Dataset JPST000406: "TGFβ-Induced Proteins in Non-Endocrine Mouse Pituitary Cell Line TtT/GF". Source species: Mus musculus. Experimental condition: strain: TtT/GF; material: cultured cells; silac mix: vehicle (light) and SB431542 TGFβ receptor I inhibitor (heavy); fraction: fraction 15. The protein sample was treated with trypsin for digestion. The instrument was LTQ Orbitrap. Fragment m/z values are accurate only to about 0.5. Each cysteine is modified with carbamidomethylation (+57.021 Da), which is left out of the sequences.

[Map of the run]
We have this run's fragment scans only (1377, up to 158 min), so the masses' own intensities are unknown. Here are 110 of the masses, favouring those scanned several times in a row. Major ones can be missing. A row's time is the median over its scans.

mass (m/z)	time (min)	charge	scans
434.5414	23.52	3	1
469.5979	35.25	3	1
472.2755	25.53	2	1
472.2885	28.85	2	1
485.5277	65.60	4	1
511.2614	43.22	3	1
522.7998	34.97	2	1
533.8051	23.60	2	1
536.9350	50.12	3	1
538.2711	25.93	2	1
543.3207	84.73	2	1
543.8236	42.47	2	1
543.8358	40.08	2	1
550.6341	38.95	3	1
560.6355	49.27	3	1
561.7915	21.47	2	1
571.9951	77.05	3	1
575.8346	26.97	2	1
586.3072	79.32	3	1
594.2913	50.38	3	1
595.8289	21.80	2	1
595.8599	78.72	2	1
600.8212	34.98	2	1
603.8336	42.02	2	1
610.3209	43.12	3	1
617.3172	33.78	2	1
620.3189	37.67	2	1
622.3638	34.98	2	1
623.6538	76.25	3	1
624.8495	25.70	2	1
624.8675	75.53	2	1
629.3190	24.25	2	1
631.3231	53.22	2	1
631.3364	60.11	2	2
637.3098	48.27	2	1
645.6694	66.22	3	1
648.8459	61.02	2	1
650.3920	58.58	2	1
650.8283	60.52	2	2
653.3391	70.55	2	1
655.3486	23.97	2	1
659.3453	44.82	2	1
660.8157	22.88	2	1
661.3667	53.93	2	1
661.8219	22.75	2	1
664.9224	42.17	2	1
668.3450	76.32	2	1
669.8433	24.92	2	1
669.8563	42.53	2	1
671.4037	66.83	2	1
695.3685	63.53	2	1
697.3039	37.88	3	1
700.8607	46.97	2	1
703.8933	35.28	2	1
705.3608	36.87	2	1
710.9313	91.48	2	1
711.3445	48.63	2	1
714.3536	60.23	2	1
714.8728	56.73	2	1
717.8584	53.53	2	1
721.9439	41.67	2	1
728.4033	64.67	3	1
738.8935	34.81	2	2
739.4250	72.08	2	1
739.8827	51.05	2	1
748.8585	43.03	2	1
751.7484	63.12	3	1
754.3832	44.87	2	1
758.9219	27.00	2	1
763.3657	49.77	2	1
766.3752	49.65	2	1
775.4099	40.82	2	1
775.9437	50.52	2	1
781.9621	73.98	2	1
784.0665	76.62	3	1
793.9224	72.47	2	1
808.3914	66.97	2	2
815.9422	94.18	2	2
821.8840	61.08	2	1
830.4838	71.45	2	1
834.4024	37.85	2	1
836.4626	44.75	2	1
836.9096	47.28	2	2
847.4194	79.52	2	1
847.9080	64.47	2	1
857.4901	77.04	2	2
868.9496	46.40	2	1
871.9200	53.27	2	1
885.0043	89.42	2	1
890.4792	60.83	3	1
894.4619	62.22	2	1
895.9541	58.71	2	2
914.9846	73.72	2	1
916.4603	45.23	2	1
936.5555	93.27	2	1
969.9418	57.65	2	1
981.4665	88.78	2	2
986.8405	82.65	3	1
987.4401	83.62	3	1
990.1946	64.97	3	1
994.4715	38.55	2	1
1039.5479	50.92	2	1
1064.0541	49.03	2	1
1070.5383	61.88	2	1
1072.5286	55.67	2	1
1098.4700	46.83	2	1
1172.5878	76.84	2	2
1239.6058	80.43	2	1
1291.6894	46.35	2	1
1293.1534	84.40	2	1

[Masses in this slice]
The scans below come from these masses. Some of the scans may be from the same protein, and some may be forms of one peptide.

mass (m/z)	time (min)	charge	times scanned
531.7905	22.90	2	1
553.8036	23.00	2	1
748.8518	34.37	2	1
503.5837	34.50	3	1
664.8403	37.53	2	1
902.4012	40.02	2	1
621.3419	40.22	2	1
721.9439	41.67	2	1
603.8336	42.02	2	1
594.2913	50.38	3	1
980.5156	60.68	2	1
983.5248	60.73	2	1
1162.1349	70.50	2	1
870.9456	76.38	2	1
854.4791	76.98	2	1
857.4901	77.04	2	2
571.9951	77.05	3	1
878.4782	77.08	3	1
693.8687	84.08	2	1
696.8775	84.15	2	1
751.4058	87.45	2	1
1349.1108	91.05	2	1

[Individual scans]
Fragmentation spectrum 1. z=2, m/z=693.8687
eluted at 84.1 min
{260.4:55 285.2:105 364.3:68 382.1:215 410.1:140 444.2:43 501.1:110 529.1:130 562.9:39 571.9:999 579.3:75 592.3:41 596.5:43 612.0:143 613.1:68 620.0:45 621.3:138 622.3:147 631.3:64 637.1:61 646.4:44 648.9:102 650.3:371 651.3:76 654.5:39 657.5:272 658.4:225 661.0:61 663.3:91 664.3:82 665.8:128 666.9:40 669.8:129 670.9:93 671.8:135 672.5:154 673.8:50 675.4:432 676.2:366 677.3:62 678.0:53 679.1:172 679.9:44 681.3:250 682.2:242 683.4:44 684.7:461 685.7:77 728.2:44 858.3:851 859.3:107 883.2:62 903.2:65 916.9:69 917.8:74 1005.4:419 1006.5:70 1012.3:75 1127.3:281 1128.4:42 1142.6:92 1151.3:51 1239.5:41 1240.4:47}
Peaks accounted for:
* 571.9 = y9^2
* 858.3 = y7
* 684.7 = prec-18^2
* 1005.4 = y8
* 1127.3 = b9
* 382.1 = b3
* 529.1 = b4
* 501.1 = a4
* 859.3 = y7 M+1
* 1142.6 = y9
* 1012.3 = b8
* 1006.5 = y8 M+1
* 1240.4 = b10
* 1128.4 = b9 M+1
Proposed sequence: IMHFPTWVDLK, near certain, 99%
Source protein: ATP-dependent RNA helicase DDX1 (Ddx1, Q91VR5)

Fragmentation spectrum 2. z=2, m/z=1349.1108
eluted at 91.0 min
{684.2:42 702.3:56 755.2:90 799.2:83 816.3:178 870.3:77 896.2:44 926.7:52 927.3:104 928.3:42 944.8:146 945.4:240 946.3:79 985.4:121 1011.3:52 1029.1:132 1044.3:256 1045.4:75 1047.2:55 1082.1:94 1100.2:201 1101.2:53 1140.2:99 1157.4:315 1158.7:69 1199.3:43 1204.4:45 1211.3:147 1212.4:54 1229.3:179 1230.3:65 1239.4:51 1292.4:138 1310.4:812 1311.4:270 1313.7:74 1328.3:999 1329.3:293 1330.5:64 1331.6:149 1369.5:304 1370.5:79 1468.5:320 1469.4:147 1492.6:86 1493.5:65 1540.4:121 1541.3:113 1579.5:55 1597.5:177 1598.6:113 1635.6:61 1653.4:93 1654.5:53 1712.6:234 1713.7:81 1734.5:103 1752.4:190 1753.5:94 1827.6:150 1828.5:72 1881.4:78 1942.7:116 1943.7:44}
Peaks accounted for:
* 1328.3 = b13
* 1310.4 = b13-18
* 1468.5 = y13
* 1157.4 = y10
* 1369.5 = y12
* 1329.3 = b13 M+1
* 1311.4 = b13-18 M+1
* 1044.3 = y9
* 945.4 = y8
* 1712.6 = y15
* 1100.2 = b11
* 1229.3 = b12
* 816.3 = y7
* 1597.5 = y14
* 1827.6 = y16
* 1211.3 = b12-18
* 1469.4 = y13 M+1
* 985.4 = b10
* 1540.4 = b15
* 1942.7 = y17
* 1541.3 = b15 M+1
* 1598.6 = y14 M+1
* 1734.5 = b17-18
* 1653.4 = b16
* 755.2 = b8
* 799.2 = y7-17 or y14^2
* 1713.7 = y15 M+1
* 1370.5 = y12 M+1
* 946.3 = y8 M+1
* 870.3 = b9
* 1045.4 = y9 M+1
* 1828.5 = y16 M+1
* 1230.3 = b12 M+1
* 1635.6 = b16-18
* 702.3 = y6
* 1579.5 = y14-18
* 1212.4 = b12-18 M+1
* 1654.5 = b16 M+1
* 1101.2 = b11 M+1
* 1943.7 = y17 M+1
* 1199.3 = y22-18^2
* 684.2 = y6-18
Proposed sequence: APLATGEDDDDEVPDLVENFDEASK(+6.02), near certain, 99%
Source protein: Transcription factor BTF3 (Btf3, Q64152)

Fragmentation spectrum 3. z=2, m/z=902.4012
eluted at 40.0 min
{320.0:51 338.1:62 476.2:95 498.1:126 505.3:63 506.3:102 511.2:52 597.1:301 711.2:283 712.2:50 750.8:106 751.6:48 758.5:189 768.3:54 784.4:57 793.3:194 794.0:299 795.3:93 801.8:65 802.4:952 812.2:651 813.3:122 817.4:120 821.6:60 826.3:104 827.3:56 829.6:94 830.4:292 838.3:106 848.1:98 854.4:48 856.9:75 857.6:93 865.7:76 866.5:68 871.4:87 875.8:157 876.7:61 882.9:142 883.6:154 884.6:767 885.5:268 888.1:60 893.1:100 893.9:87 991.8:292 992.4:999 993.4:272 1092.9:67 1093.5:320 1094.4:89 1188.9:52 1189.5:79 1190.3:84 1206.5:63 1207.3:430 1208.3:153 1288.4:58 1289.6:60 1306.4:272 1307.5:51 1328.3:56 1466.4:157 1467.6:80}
Peaks accounted for:
* 992.4 = y8
* 802.4 = y13^2
* 812.2 = b7
* 1207.3 = y10
* 1093.5 = y9
* 597.1 = b5
* 711.2 = b6
* 993.4 = y8 M+1
* 1306.4 = y11
* 793.3 = y13-18^2
* 1466.4 = y12
* 1208.3 = y10 M+1
* 498.1 = b4
* 813.3 = b7 M+1
* 838.3 = y6
* 826.3 = b14^2
* 893.1 = prec-18^2
* 476.2 = y3
* 1094.4 = y9 M+1
* 1190.3 = y10-17
* 1467.6 = y12 M+1
* 1189.5 = y10-18
* 338.1 = b3
* 1289.6 = y11-17
* 1288.4 = y11-18
* 1328.3 = b12
* 320.0 = b3-18
* 1307.5 = y11 M+1
* 712.2 = b6 M+1
Proposed sequence: AEHCVNTPGSFQCYK(+6.02), near certain, 99%
Source protein: Fibulin-2 (Fbln2, P37889)

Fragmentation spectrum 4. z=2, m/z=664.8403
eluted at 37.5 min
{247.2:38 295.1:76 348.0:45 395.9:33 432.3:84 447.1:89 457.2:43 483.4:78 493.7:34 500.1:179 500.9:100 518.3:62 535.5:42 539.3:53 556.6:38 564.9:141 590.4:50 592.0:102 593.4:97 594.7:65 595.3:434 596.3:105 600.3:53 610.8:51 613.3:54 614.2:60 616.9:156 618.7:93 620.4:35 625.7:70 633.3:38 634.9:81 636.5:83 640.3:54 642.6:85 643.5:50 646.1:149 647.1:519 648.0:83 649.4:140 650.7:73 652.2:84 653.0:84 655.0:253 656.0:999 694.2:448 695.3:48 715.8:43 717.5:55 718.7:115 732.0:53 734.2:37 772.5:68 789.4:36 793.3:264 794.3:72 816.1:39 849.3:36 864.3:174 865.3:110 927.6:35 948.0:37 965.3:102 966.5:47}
Peaks accounted for:
* 656.0 = prec-18^2
* 694.2 = y5
* 595.3 = y4
* 793.3 = y6
* 864.3 = y7
* 564.9 = y9^2
* 865.3 = y7 M+1
* 596.3 = y4 M+1
* 965.3 = y8
* 447.1 = b4-18
* 432.3 = y3
* 295.1 = y2
* 794.3 = y6 M+1
* 695.3 = y5 M+1
* 734.2 = b7
Proposed sequence: EAYTAVVYHNR(+6.02), near certain, 99%
Source protein: Dedicator of cytokinesis protein 7 (Dock7, Q8R1A4)

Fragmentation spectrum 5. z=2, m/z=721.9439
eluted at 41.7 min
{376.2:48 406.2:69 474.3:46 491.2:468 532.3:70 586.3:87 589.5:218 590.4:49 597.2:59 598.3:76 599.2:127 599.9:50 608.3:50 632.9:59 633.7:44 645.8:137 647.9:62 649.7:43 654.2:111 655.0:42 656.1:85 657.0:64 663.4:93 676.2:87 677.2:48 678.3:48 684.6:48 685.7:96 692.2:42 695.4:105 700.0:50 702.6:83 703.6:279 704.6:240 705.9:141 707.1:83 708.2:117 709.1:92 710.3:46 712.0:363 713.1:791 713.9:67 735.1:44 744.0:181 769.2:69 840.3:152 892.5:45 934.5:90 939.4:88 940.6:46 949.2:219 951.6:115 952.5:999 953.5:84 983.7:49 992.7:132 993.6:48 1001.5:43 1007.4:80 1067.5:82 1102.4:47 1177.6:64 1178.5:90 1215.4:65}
Peaks accounted for:
* 952.5 = y8
* 713.1 = prec-18^2
* 491.2 = b4
* 589.5 = b10^2 or y10-18^2
* 685.7 = b6
* 953.5 = y8 M+1
* 1067.5 = y9
* 532.3 = y4
* 376.2 = b3
* 474.3 = b4-17
Proposed sequence: LK(+6.02)QDPPIIHELK(+6.02), near certain, 99%
Source protein: DnaJ homolog subfamily B member 4 (Dnajb4, Q9D832)

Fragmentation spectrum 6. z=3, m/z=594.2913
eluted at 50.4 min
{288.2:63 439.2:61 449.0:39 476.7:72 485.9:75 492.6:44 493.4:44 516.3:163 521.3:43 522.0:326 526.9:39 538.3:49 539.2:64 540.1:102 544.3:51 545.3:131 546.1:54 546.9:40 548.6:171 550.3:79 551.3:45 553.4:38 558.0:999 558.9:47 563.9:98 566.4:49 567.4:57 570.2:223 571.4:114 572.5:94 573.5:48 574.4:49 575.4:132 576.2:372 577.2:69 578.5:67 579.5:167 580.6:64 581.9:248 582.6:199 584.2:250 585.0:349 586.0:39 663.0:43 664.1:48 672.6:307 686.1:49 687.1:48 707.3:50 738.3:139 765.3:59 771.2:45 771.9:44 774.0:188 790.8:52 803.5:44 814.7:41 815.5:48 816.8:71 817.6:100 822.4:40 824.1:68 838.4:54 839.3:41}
Peaks accounted for:
* 576.2 = y5
* 672.6 = y11^2
* 774.0 = y13^2
* 516.3 = y13^3
* 738.3 = y12^2
* 545.3 = y14^3
* 540.1 = y9^2
* 817.6 = y14^2
* 577.2 = y5 M+1
* 803.5 = y7
Proposed sequence: FSAMHEFQNLHAQSK(+6.02), near certain, 99%
Source protein: Glycogen [starch] synthase, muscle (Gys1, Q9Z1E4)

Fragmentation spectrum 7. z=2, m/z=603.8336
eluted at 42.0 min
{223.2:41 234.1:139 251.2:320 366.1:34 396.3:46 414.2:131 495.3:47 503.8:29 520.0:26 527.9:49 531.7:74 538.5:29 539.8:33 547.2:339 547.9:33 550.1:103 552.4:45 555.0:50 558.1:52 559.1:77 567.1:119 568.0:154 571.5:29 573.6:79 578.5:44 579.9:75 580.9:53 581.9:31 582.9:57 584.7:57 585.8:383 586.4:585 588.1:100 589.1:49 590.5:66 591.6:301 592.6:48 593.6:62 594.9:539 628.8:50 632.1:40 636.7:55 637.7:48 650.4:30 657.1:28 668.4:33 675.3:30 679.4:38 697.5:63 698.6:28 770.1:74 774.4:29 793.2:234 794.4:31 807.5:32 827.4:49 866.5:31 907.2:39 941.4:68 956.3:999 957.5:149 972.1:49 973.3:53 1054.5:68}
Peaks accounted for:
* 956.3 = y8
* 594.9 = prec-18^2
* 547.2 = y9^2
* 251.2 = b2
* 793.2 = y7
* 957.5 = y8 M+1
* 234.1 = b2-17
* 414.2 = b3
* 550.1 = y5
* 941.4 = b8
* 1054.5 = b9
* 827.4 = b7
* 396.3 = b3-18
* 223.2 = a2
* 679.4 = y6
* 794.4 = y7 M+1
* 657.1 = b5
Proposed sequence: LHYNEGLNIK(+6.02), near certain, 99%
Source protein: Protein phosphatase inhibitor 2 (Ppp1r2, Q9DCL8)

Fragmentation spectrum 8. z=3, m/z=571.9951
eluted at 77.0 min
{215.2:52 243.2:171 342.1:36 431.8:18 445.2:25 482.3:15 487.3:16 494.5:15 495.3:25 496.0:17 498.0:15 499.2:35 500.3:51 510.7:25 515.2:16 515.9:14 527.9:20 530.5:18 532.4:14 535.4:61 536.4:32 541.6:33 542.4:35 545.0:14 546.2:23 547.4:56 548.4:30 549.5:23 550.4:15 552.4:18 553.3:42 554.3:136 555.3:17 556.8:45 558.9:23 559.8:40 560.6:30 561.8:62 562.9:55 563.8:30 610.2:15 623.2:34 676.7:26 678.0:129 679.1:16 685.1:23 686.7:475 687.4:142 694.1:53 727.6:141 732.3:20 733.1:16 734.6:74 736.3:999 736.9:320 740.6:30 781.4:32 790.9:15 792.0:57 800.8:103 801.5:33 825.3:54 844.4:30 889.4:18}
Peaks accounted for:
* 736.3 = y13^2
* 686.7 = y12^2
* 243.2 = b2
* 727.6 = y13-18^2 or y13-17^2
* 678.0 = y12-18^2
* 800.8 = y14^2
* 825.3 = y7
* 342.1 = b3
* 623.2 = y5
* 781.4 = b14^2
* 495.3 = y4
* 445.2 = b8^2
* 510.7 = b9^2
* 546.2 = b10^2
Proposed sequence: IEVPLHSLMAQTQLK(+6.02), near certain, 99%
Source protein: Heat shock protein 105 kDa (Hsph1, Q61699)

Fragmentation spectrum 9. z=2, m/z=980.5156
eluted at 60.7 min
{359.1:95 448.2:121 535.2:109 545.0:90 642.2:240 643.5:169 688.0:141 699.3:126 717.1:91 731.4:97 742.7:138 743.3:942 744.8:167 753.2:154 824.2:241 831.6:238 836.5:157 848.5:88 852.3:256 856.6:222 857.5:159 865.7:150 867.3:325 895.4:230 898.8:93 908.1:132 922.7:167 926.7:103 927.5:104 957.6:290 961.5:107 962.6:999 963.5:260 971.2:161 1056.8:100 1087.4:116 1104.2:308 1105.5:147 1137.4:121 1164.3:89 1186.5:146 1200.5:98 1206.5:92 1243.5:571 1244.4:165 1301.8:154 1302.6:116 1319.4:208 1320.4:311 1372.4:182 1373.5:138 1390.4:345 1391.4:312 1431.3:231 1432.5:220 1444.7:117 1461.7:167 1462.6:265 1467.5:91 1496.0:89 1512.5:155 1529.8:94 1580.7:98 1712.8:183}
Peaks accounted for:
* 743.3 = y7
* 1390.4 = y13
* 867.3 = y17^2
* 1391.4 = y13 M+1
* 1104.2 = y10 or b11
* 957.6 = y9
* 642.2 = y6
* 831.6 = y16^2
* 856.6 = y8 or b9
* 1319.4 = y12
* 1712.8 = b17
* 1461.7 = y14
* 448.2 = y4
* 1444.7 = y14-17
* 1087.4 = b11-17 or y10-17
* 1200.5 = b12-17
* 731.4 = y14^2
* 359.1 = y3-18
Proposed sequence: VQASLAANTFTITGHAETK, near certain, 99%
Source protein: Transcription factor BTF3 (Btf3, Q64152)

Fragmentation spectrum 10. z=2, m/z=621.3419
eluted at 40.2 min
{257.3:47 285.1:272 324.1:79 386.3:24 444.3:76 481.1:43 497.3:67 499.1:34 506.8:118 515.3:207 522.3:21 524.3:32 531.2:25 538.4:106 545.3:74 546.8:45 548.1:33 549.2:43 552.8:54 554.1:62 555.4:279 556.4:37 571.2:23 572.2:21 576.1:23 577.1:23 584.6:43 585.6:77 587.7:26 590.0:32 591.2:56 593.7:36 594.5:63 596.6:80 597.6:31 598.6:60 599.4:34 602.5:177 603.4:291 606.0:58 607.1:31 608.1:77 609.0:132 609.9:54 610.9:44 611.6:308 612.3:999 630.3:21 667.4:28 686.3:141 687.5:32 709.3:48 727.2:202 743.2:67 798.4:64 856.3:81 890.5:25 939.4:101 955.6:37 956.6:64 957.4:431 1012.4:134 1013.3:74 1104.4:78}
Peaks accounted for:
* 957.4 = y9
* 285.1 = b2
* 515.3 = y5
* 727.2 = b6
* 939.4 = y9-18
* 856.3 = y8
* 1104.4 = y10
* 444.3 = y4
* 743.2 = y7
* 798.4 = b7
* 709.3 = b6-18
* 481.1 = b4-18
* 499.1 = b4
* 386.3 = b3
* 630.3 = y6
Proposed sequence: HFTILDAPGHK(+6.02), near certain, 99%
Source protein: Eukaryotic peptide chain release factor GTP-binding subunit ERF3B (Gspt2, Q149F3) (or a close relative)

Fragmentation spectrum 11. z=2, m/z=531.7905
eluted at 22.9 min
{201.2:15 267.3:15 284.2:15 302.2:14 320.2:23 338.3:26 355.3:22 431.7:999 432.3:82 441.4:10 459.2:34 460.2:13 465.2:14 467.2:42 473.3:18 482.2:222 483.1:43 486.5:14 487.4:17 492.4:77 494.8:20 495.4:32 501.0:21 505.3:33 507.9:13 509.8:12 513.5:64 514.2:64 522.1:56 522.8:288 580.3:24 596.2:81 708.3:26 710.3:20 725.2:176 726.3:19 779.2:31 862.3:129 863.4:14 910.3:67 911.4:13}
Peaks accounted for:
* 431.7 = y7^2
* 522.8 = prec-18^2
* 482.2 = y8^2
* 725.2 = y6
* 862.3 = y7
* 596.2 = y5
* 910.3 = b8
* 467.2 = b4
* 779.2 = b7
* 580.3 = b5
* 320.2 = b3-18
* 355.3 = y3
* 726.3 = y6 M+1
* 863.4 = y7 M+1
* 911.4 = b8 M+1
Proposed sequence: VTHELQAMK(+6.02), near certain, 99%
Source protein: 26S proteasome regulatory subunit 6A (Psmc3, O88685)

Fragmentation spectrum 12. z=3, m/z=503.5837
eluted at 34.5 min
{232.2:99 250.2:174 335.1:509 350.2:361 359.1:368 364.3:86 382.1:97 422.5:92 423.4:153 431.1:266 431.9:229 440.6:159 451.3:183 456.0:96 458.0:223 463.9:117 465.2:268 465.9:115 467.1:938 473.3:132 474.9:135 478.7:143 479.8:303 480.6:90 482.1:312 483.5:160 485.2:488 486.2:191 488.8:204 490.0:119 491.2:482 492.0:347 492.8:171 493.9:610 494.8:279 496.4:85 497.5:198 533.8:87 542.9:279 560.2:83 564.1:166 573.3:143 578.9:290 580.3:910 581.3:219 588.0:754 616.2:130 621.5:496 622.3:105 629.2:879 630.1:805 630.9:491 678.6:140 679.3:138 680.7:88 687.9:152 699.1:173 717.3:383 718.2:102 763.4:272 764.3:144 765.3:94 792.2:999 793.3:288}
Peaks accounted for:
* 792.2 = b6
* 580.3 = y5
* 629.2 = b5
* 588.0 = y9^2
* 335.1 = b3
* 717.3 = y6
* 359.1 = y6^2
* 482.1 = b4
* 793.3 = b6 M+1
* 465.2 = b7^2 or b4-17
* 581.3 = y5 M+1
* 440.6 = y7^2
* 573.3 = b9^2
* 718.2 = y6 M+1
* 364.3 = y3
Proposed sequence: R(+6.02)GDFFYHSENPK(+6.02), near certain, 99%
Source protein: Transmembrane protein 43 (Tmem43, Q9DBS1)

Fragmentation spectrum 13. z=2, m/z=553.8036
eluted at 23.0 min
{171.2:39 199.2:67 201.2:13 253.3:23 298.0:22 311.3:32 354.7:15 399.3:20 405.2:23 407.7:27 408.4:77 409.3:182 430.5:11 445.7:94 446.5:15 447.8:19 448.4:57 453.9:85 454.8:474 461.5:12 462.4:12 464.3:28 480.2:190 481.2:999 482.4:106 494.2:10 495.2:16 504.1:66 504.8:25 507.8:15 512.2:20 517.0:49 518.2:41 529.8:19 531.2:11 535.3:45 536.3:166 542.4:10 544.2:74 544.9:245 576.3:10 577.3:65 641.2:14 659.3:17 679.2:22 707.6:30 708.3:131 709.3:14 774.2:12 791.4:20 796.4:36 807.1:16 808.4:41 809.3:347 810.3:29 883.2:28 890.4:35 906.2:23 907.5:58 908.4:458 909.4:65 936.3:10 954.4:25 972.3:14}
Peaks accounted for:
* 454.8 = y8^2
* 908.4 = y8
* 809.3 = y7
* 544.9 = prec-18^2
* 708.3 = y6
* 445.7 = y8-18^2
* 199.2 = b2
* 909.4 = y8 M+1
* 577.3 = y5
* 448.4 = y4
* 171.2 = a2
* 796.4 = b7
* 890.4 = y8-18
* 311.3 = y3
* 810.3 = y7 M+1
* 883.2 = b8
* 954.4 = b9
* 405.2 = y7^2
* 298.0 = b3
* 709.3 = y6 M+1
Proposed sequence: VVVTMEHSAK(+6.02), near certain, 99%
Source protein: Succinyl-CoA:3-ketoacid coenzyme A transferase 1, mitochondrial (Oxct1, Q9D0K2)

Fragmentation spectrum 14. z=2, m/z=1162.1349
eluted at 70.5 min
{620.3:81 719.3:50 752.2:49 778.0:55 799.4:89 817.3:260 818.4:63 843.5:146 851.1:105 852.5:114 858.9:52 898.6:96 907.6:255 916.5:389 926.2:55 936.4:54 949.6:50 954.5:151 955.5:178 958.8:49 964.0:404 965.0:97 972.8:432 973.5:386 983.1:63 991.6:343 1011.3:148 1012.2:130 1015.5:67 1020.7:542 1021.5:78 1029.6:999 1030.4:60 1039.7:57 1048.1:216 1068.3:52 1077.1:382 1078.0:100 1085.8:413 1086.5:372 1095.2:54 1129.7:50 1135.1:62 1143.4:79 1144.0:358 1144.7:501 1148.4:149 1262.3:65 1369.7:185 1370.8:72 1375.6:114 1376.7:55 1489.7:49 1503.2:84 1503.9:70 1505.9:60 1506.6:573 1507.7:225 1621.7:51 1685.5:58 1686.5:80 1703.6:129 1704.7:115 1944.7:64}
Peaks accounted for:
* 1029.6 = b19^2
* 1506.6 = y13
* 972.8 = b18^2
* 1085.8 = b20^2
* 916.5 = b17^2
* 991.6 = y18^2
* 817.3 = b8
* 1507.7 = y13 M+1
* 1048.1 = y19^2
* 1369.7 = y12
* 954.5 = b9
* 1148.4 = b11
* 1011.3 = b10
* 1703.6 = b16
* 1704.7 = b16 M+1
* 1375.6 = b13
* 852.5 = b16^2
* 799.4 = b8-18
* 620.3 = y5
* 1686.5 = b16-17
* 1370.8 = y12 M+1
* 1262.3 = b12
* 1944.7 = b18
* 818.4 = b8 M+1
* 1376.7 = b13 M+1
* 926.2 = a9
* 936.4 = b9-18
* 1621.7 = y14
* 719.3 = y6
* 752.2 = b14^2
* 1489.7 = y13-17
Proposed sequence: MPLATSTDHGHNLQTVQLLIK(+6.02), near certain, 98%
Source protein: Spectrin beta chain, non-erythrocytic 1 (Sptbn1, Q62261)

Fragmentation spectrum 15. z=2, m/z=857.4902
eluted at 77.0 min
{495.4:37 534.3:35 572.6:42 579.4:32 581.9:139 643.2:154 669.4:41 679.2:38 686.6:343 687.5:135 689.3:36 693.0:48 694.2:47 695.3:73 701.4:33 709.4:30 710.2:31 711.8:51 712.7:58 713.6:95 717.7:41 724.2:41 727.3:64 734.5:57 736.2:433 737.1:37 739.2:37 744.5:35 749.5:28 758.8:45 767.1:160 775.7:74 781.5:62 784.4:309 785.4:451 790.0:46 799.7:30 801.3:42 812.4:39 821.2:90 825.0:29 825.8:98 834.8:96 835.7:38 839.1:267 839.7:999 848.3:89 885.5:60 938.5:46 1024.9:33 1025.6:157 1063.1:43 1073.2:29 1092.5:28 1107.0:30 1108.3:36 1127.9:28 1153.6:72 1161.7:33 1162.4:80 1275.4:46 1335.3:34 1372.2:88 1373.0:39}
Same neutral mass as scan 8, in a different charge state and at about the same time. The peaks in common include scan 8's y4, y12^2 and y13^2.
Peaks accounted for:
* 736.2 = y13^2
* 686.6 = y12^2
* 1025.6 = y9
* 581.9 = y10^2
* 848.3 = prec-18^2
* 938.5 = y8
* 495.4 = y4
* 689.3 = b6
* 534.3 = b5-18
Proposed sequence: IEVPLHSLMAQTQLK(+6.02), near certain, 99%
Source protein: Heat shock protein 105 kDa (Hsph1, Q61699)

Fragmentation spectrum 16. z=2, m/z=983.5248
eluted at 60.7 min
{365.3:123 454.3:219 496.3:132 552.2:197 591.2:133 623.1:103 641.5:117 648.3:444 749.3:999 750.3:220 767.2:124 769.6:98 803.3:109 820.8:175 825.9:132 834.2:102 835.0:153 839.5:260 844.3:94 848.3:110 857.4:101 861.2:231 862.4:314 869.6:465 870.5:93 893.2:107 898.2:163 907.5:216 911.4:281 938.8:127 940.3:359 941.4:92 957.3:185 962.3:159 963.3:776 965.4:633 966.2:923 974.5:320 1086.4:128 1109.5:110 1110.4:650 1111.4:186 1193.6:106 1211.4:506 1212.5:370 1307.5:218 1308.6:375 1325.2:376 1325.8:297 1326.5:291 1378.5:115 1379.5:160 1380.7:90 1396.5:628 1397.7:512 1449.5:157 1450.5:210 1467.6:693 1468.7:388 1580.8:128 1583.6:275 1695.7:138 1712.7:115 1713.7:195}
Compared with scan 9, this peptide measures about 6.02 Da heavier. The peaks in common include that scan's b17. Moved by the same mass: that scan's y6 to 648.3, y7 to 749.3, y9 to 963.3, y12 to 1325.2, y13 to 1396.5.
Peaks accounted for:
* 749.3 = y7
* 963.3 = y9
* 1467.6 = y14
* 1110.4 = y10
* 1396.5 = y13
* 1211.4 = y11
* 869.6 = y17^2
* 648.3 = y6
* 1468.7 = y14 M+1
* 1325.2 = y12
* 1212.5 = y11 M+1
* 974.5 = prec-18^2
* 862.4 = y8
* 1583.6 = b16
* 750.3 = y7 M+1
* 1307.5 = y12-18
* 907.5 = b18^2
* 1450.5 = y14-17
* 552.2 = b6-18
* 1111.4 = y10 M+1
* 1379.5 = y13-17
* 1695.7 = b17-17
* 591.2 = y5
* 1580.8 = y15
* 1086.4 = b11-18
* 1712.7 = b17
* 1378.5 = y13-18
* 623.1 = b7-18
* 834.2 = y16^2
* 844.3 = y8-18
Proposed sequence: VQASLAANTFTITGHAETK(+6.02), near certain, 99%
Source protein: Transcription factor BTF3 (Btf3, Q64152)

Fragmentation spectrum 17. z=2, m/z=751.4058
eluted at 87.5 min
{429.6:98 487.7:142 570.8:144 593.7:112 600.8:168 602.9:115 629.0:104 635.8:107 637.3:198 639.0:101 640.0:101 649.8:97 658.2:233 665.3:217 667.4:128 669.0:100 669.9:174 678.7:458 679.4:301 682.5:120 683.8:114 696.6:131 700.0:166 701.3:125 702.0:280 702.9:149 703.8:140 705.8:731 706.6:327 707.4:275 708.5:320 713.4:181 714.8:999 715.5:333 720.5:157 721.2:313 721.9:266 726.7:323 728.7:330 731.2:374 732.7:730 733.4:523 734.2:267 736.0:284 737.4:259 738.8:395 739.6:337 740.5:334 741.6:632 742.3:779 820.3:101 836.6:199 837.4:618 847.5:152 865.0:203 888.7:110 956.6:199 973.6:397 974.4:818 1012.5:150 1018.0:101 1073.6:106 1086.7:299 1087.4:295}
Peaks accounted for:
* 974.4 = y8
* 742.3 = prec-18^2
* 837.4 = y7
* 1087.4 = y9
* 702.0 = y12^2
* 665.3 = b6
* 637.3 = y5
* 600.8 = y10^2
* 847.5 = b8-18
* 1012.5 = b9
* 487.7 = y8^2
* 820.3 = y7-17
Proposed sequence: VSDILHSIFSSYK(+6.02), near certain, 99%
Source protein: Importin-5 (Ipo5, Q8BKC5)

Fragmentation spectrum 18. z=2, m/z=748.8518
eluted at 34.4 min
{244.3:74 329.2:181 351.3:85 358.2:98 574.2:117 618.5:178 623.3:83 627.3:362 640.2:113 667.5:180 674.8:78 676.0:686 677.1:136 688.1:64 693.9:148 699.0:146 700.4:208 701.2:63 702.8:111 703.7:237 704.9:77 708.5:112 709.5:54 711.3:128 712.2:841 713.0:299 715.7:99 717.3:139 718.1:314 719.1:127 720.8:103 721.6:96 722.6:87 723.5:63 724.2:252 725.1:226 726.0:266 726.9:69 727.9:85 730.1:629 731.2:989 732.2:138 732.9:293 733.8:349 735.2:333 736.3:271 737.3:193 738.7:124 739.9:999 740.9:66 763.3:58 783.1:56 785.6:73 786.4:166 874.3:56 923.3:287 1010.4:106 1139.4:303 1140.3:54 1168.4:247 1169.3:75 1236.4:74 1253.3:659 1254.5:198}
Peaks accounted for:
* 739.9 = prec-18^2
* 676.0 = b11^2
* 1253.3 = b10
* 627.3 = b10^2
* 1139.4 = b9
* 923.3 = b7
* 1168.4 = y9
* 1254.5 = b10 M+1
* 329.2 = b3
* 786.4 = b6
* 711.3 = y6
* 574.2 = y5
* 1010.4 = b8
* 358.2 = y3
* 623.3 = b5
* 1169.3 = y9 M+1
* 1236.4 = b10-17
* 244.3 = y2
* 874.3 = y7
* 1140.3 = b9 M+1
Proposed sequence: RGDFFYHSENPK, near certain, 99%
Source protein: Transmembrane protein 43 (Tmem43, Q9DBS1)

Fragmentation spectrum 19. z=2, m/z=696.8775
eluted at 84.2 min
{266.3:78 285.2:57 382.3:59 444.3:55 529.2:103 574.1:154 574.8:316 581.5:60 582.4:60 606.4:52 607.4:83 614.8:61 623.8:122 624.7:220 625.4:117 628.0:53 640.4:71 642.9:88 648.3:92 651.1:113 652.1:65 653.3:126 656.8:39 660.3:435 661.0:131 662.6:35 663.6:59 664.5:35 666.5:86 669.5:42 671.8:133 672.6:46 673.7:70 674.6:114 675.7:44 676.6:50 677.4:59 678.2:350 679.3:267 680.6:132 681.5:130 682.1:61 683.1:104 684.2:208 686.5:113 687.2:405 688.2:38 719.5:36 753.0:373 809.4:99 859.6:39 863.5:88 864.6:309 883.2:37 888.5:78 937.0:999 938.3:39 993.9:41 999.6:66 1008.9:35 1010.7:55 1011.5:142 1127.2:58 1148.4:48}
Against scan 1, this peptide measures about 6.02 Da heavier. Recurring here: scan 1's b3 and b4. Moved by the same mass, divided by the ion's charge: that scan's y7 to 864.6, y8 to 1011.5, y9^2 to 574.8.
Peaks accounted for:
* 574.8 = y9^2
* 864.6 = y7
* 1011.5 = y8
* 529.2 = b4
* 648.3 = y5-18
* 666.5 = y5
* 266.3 = y2
* 640.4 = y10^2
* 382.3 = b3
Proposed sequence: IMHFPTWVDLK(+6.02), likely, 65%
Source protein: ATP-dependent RNA helicase DDX1 (Ddx1, Q91VR5), if the peptide is right

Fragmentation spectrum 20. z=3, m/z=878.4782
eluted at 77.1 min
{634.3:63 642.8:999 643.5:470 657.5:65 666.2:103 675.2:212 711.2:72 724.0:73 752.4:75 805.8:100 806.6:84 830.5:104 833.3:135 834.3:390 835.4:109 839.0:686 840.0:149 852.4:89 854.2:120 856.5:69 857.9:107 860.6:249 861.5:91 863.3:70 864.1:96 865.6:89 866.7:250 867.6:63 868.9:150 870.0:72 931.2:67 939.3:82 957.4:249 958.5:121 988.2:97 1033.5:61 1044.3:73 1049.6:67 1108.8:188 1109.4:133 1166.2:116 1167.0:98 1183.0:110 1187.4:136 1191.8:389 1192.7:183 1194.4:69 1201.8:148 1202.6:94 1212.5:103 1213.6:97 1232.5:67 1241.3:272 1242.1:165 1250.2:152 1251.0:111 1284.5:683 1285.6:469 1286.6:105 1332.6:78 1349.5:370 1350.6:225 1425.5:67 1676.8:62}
Peaks accounted for:
* 642.8 = y11^2
* 839.0 = y15^2
* 1284.5 = y11
* 1285.6 = y11 M+1
* 1191.8 = b22^2
* 1349.5 = b13
* 957.4 = b9
* 1350.6 = b13 M+1
* 675.2 = b13^2
* 1108.8 = y20^2
* 1250.2 = y23^2
* 1201.8 = y22^2
* 1187.4 = y10
* 958.5 = b9 M+1
* 1166.2 = y21^2
* 666.2 = b13-18^2
* 1212.5 = b12
* 1213.6 = b12 M+1
* 988.2 = y18^2
* 939.3 = b9-18
* 1332.6 = b13-17
* 724.0 = b14^2
* 1194.4 = b12-18
* 931.2 = y17^2
* 1676.8 = y15
Proposed sequence: K(+6.02)PADLQNLAPGTHPPFITFNSEVK(+6.02), near certain, 99%
Source protein: Chloride intracellular channel protein 4 (Clic4, Q9QYB1)

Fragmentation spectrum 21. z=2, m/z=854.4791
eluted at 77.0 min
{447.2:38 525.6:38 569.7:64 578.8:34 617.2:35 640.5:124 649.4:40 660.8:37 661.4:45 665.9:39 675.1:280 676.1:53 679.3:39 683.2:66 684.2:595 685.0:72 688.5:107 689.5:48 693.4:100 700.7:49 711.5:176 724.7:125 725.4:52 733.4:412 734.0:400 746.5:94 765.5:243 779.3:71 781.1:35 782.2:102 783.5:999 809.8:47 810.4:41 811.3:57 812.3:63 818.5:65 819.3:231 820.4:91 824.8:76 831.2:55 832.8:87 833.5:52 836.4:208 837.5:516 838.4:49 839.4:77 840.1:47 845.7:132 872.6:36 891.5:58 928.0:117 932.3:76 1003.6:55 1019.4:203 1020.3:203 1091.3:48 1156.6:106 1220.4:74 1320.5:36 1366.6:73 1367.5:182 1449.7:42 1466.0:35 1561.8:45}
Against scan 8, this peptide measures about 6.02 Da lighter. Shifted by that mass, divided by the ion's charge: that scan's y5 to 617.2, y7 to 819.3, y13^2 to 733.4.
Peaks accounted for:
* 684.2 = y12^2
* 733.4 = y13^2
* 819.3 = y7
* 1020.3 = b9
* 1019.4 = y9
* 688.5 = y6
* 1156.6 = y10
* 820.4 = y7 M+1
* 932.3 = y8
* 1366.6 = y12
* 1561.8 = b14
* 661.4 = a6
* 1320.5 = b12
* 617.2 = y5
* 578.8 = y10^2
Proposed sequence: IEVPLHSLMAQTQLK, near certain, 99%
Source protein: Heat shock protein 105 kDa (Hsph1, Q61699)

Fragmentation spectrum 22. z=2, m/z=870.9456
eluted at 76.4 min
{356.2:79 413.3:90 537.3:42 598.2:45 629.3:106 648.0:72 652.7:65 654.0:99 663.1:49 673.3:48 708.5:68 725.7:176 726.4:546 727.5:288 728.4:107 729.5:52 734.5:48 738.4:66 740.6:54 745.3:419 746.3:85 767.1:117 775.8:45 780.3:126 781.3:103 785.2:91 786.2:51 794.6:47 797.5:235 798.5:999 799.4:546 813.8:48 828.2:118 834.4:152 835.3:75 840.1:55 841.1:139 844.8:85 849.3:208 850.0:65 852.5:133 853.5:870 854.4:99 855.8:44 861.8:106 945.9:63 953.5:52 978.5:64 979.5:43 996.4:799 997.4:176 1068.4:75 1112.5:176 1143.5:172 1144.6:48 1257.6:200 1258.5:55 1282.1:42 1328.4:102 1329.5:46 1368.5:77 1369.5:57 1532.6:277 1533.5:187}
Peaks accounted for:
* 996.4 = y9
* 745.3 = b6
* 1532.6 = y13
* 1257.6 = y11
* 1533.5 = y13 M+1
* 1112.5 = b10
* 997.4 = y9 M+1
* 1143.5 = y10
* 767.1 = y13^2
* 728.4 = y6
* 629.3 = y5
* 861.8 = prec-18^2
* 1328.4 = b12
* 413.3 = y3
* 746.3 = b6 M+1
* 356.2 = b3
* 978.5 = y9-18
* 1258.5 = y11 M+1
* 729.5 = y6 M+1
* 1144.6 = y10 M+1
* 1329.5 = b12 M+1
* 598.2 = b5
Proposed sequence: AHFQNFPNGVTDFIK(+6.02), near certain, 99%
Source protein: Transportin-1 (Tnpo1, Q8BFY9)

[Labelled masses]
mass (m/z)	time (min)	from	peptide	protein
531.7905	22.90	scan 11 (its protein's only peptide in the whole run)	VTHELQAMK(+6.02)	Psmc3 (rests on one peptide)
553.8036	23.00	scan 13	VVVTMEHSAK(+6.02)	Oxct1
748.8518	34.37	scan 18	RGDFFYHSENPK	Tmem43
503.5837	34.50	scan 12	R(+6.02)GDFFYHSENPK(+6.02)	Tmem43
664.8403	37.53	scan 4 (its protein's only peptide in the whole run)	EAYTAVVYHNR(+6.02)	Dock7 (rests on one peptide)
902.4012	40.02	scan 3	AEHCVNTPGSFQCYK(+6.02)	Fbln2
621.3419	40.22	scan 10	HFTILDAPGHK(+6.02)	Gspt2 (or a close relative)
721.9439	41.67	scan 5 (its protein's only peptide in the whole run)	LK(+6.02)QDPPIIHELK(+6.02)	Dnajb4 (rests on one peptide)
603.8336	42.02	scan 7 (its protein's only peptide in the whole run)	LHYNEGLNIK(+6.02)	Ppp1r2 (rests on one peptide)
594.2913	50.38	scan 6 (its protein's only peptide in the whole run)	FSAMHEFQNLHAQSK(+6.02)	Gys1 (rests on one peptide)
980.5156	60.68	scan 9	VQASLAANTFTITGHAETK	Btf3
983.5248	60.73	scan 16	VQASLAANTFTITGHAETK(+6.02)	Btf3
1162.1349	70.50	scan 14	MPLATSTDHGHNLQTVQLLIK(+6.02)	Sptbn1
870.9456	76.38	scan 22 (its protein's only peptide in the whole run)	AHFQNFPNGVTDFIK(+6.02)	Tnpo1 (rests on one peptide)
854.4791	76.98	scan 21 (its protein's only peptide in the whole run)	IEVPLHSLMAQTQLK	Hsph1 (rests on one peptide)
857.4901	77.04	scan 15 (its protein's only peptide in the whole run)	IEVPLHSLMAQTQLK(+6.02)	Hsph1 (rests on one peptide)
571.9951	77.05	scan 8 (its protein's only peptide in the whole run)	IEVPLHSLMAQTQLK(+6.02)	Hsph1 (rests on one peptide)
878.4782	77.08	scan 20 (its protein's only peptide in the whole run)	K(+6.02)PADLQNLAPGTHPPFITFNSEVK(+6.02)	Clic4 (rests on one peptide)
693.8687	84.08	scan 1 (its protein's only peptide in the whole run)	IMHFPTWVDLK	Ddx1 (rests on one peptide)
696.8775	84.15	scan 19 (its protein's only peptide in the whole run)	IMHFPTWVDLK(+6.02) (uncertain)	Ddx1, if the peptide is right (rests on one peptide)
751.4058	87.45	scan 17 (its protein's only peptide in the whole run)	VSDILHSIFSSYK(+6.02)	Ipo5 (rests on one peptide)
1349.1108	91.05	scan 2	APLATGEDDDDEVPDLVENFDEASK(+6.02)	Btf3

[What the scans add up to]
- Scans 2, 9 and 16: 2 peptides of Transcription factor BTF3 (Btf3, Q64152). These scans cover residues 121-139 and 176-200 of its 204 residues.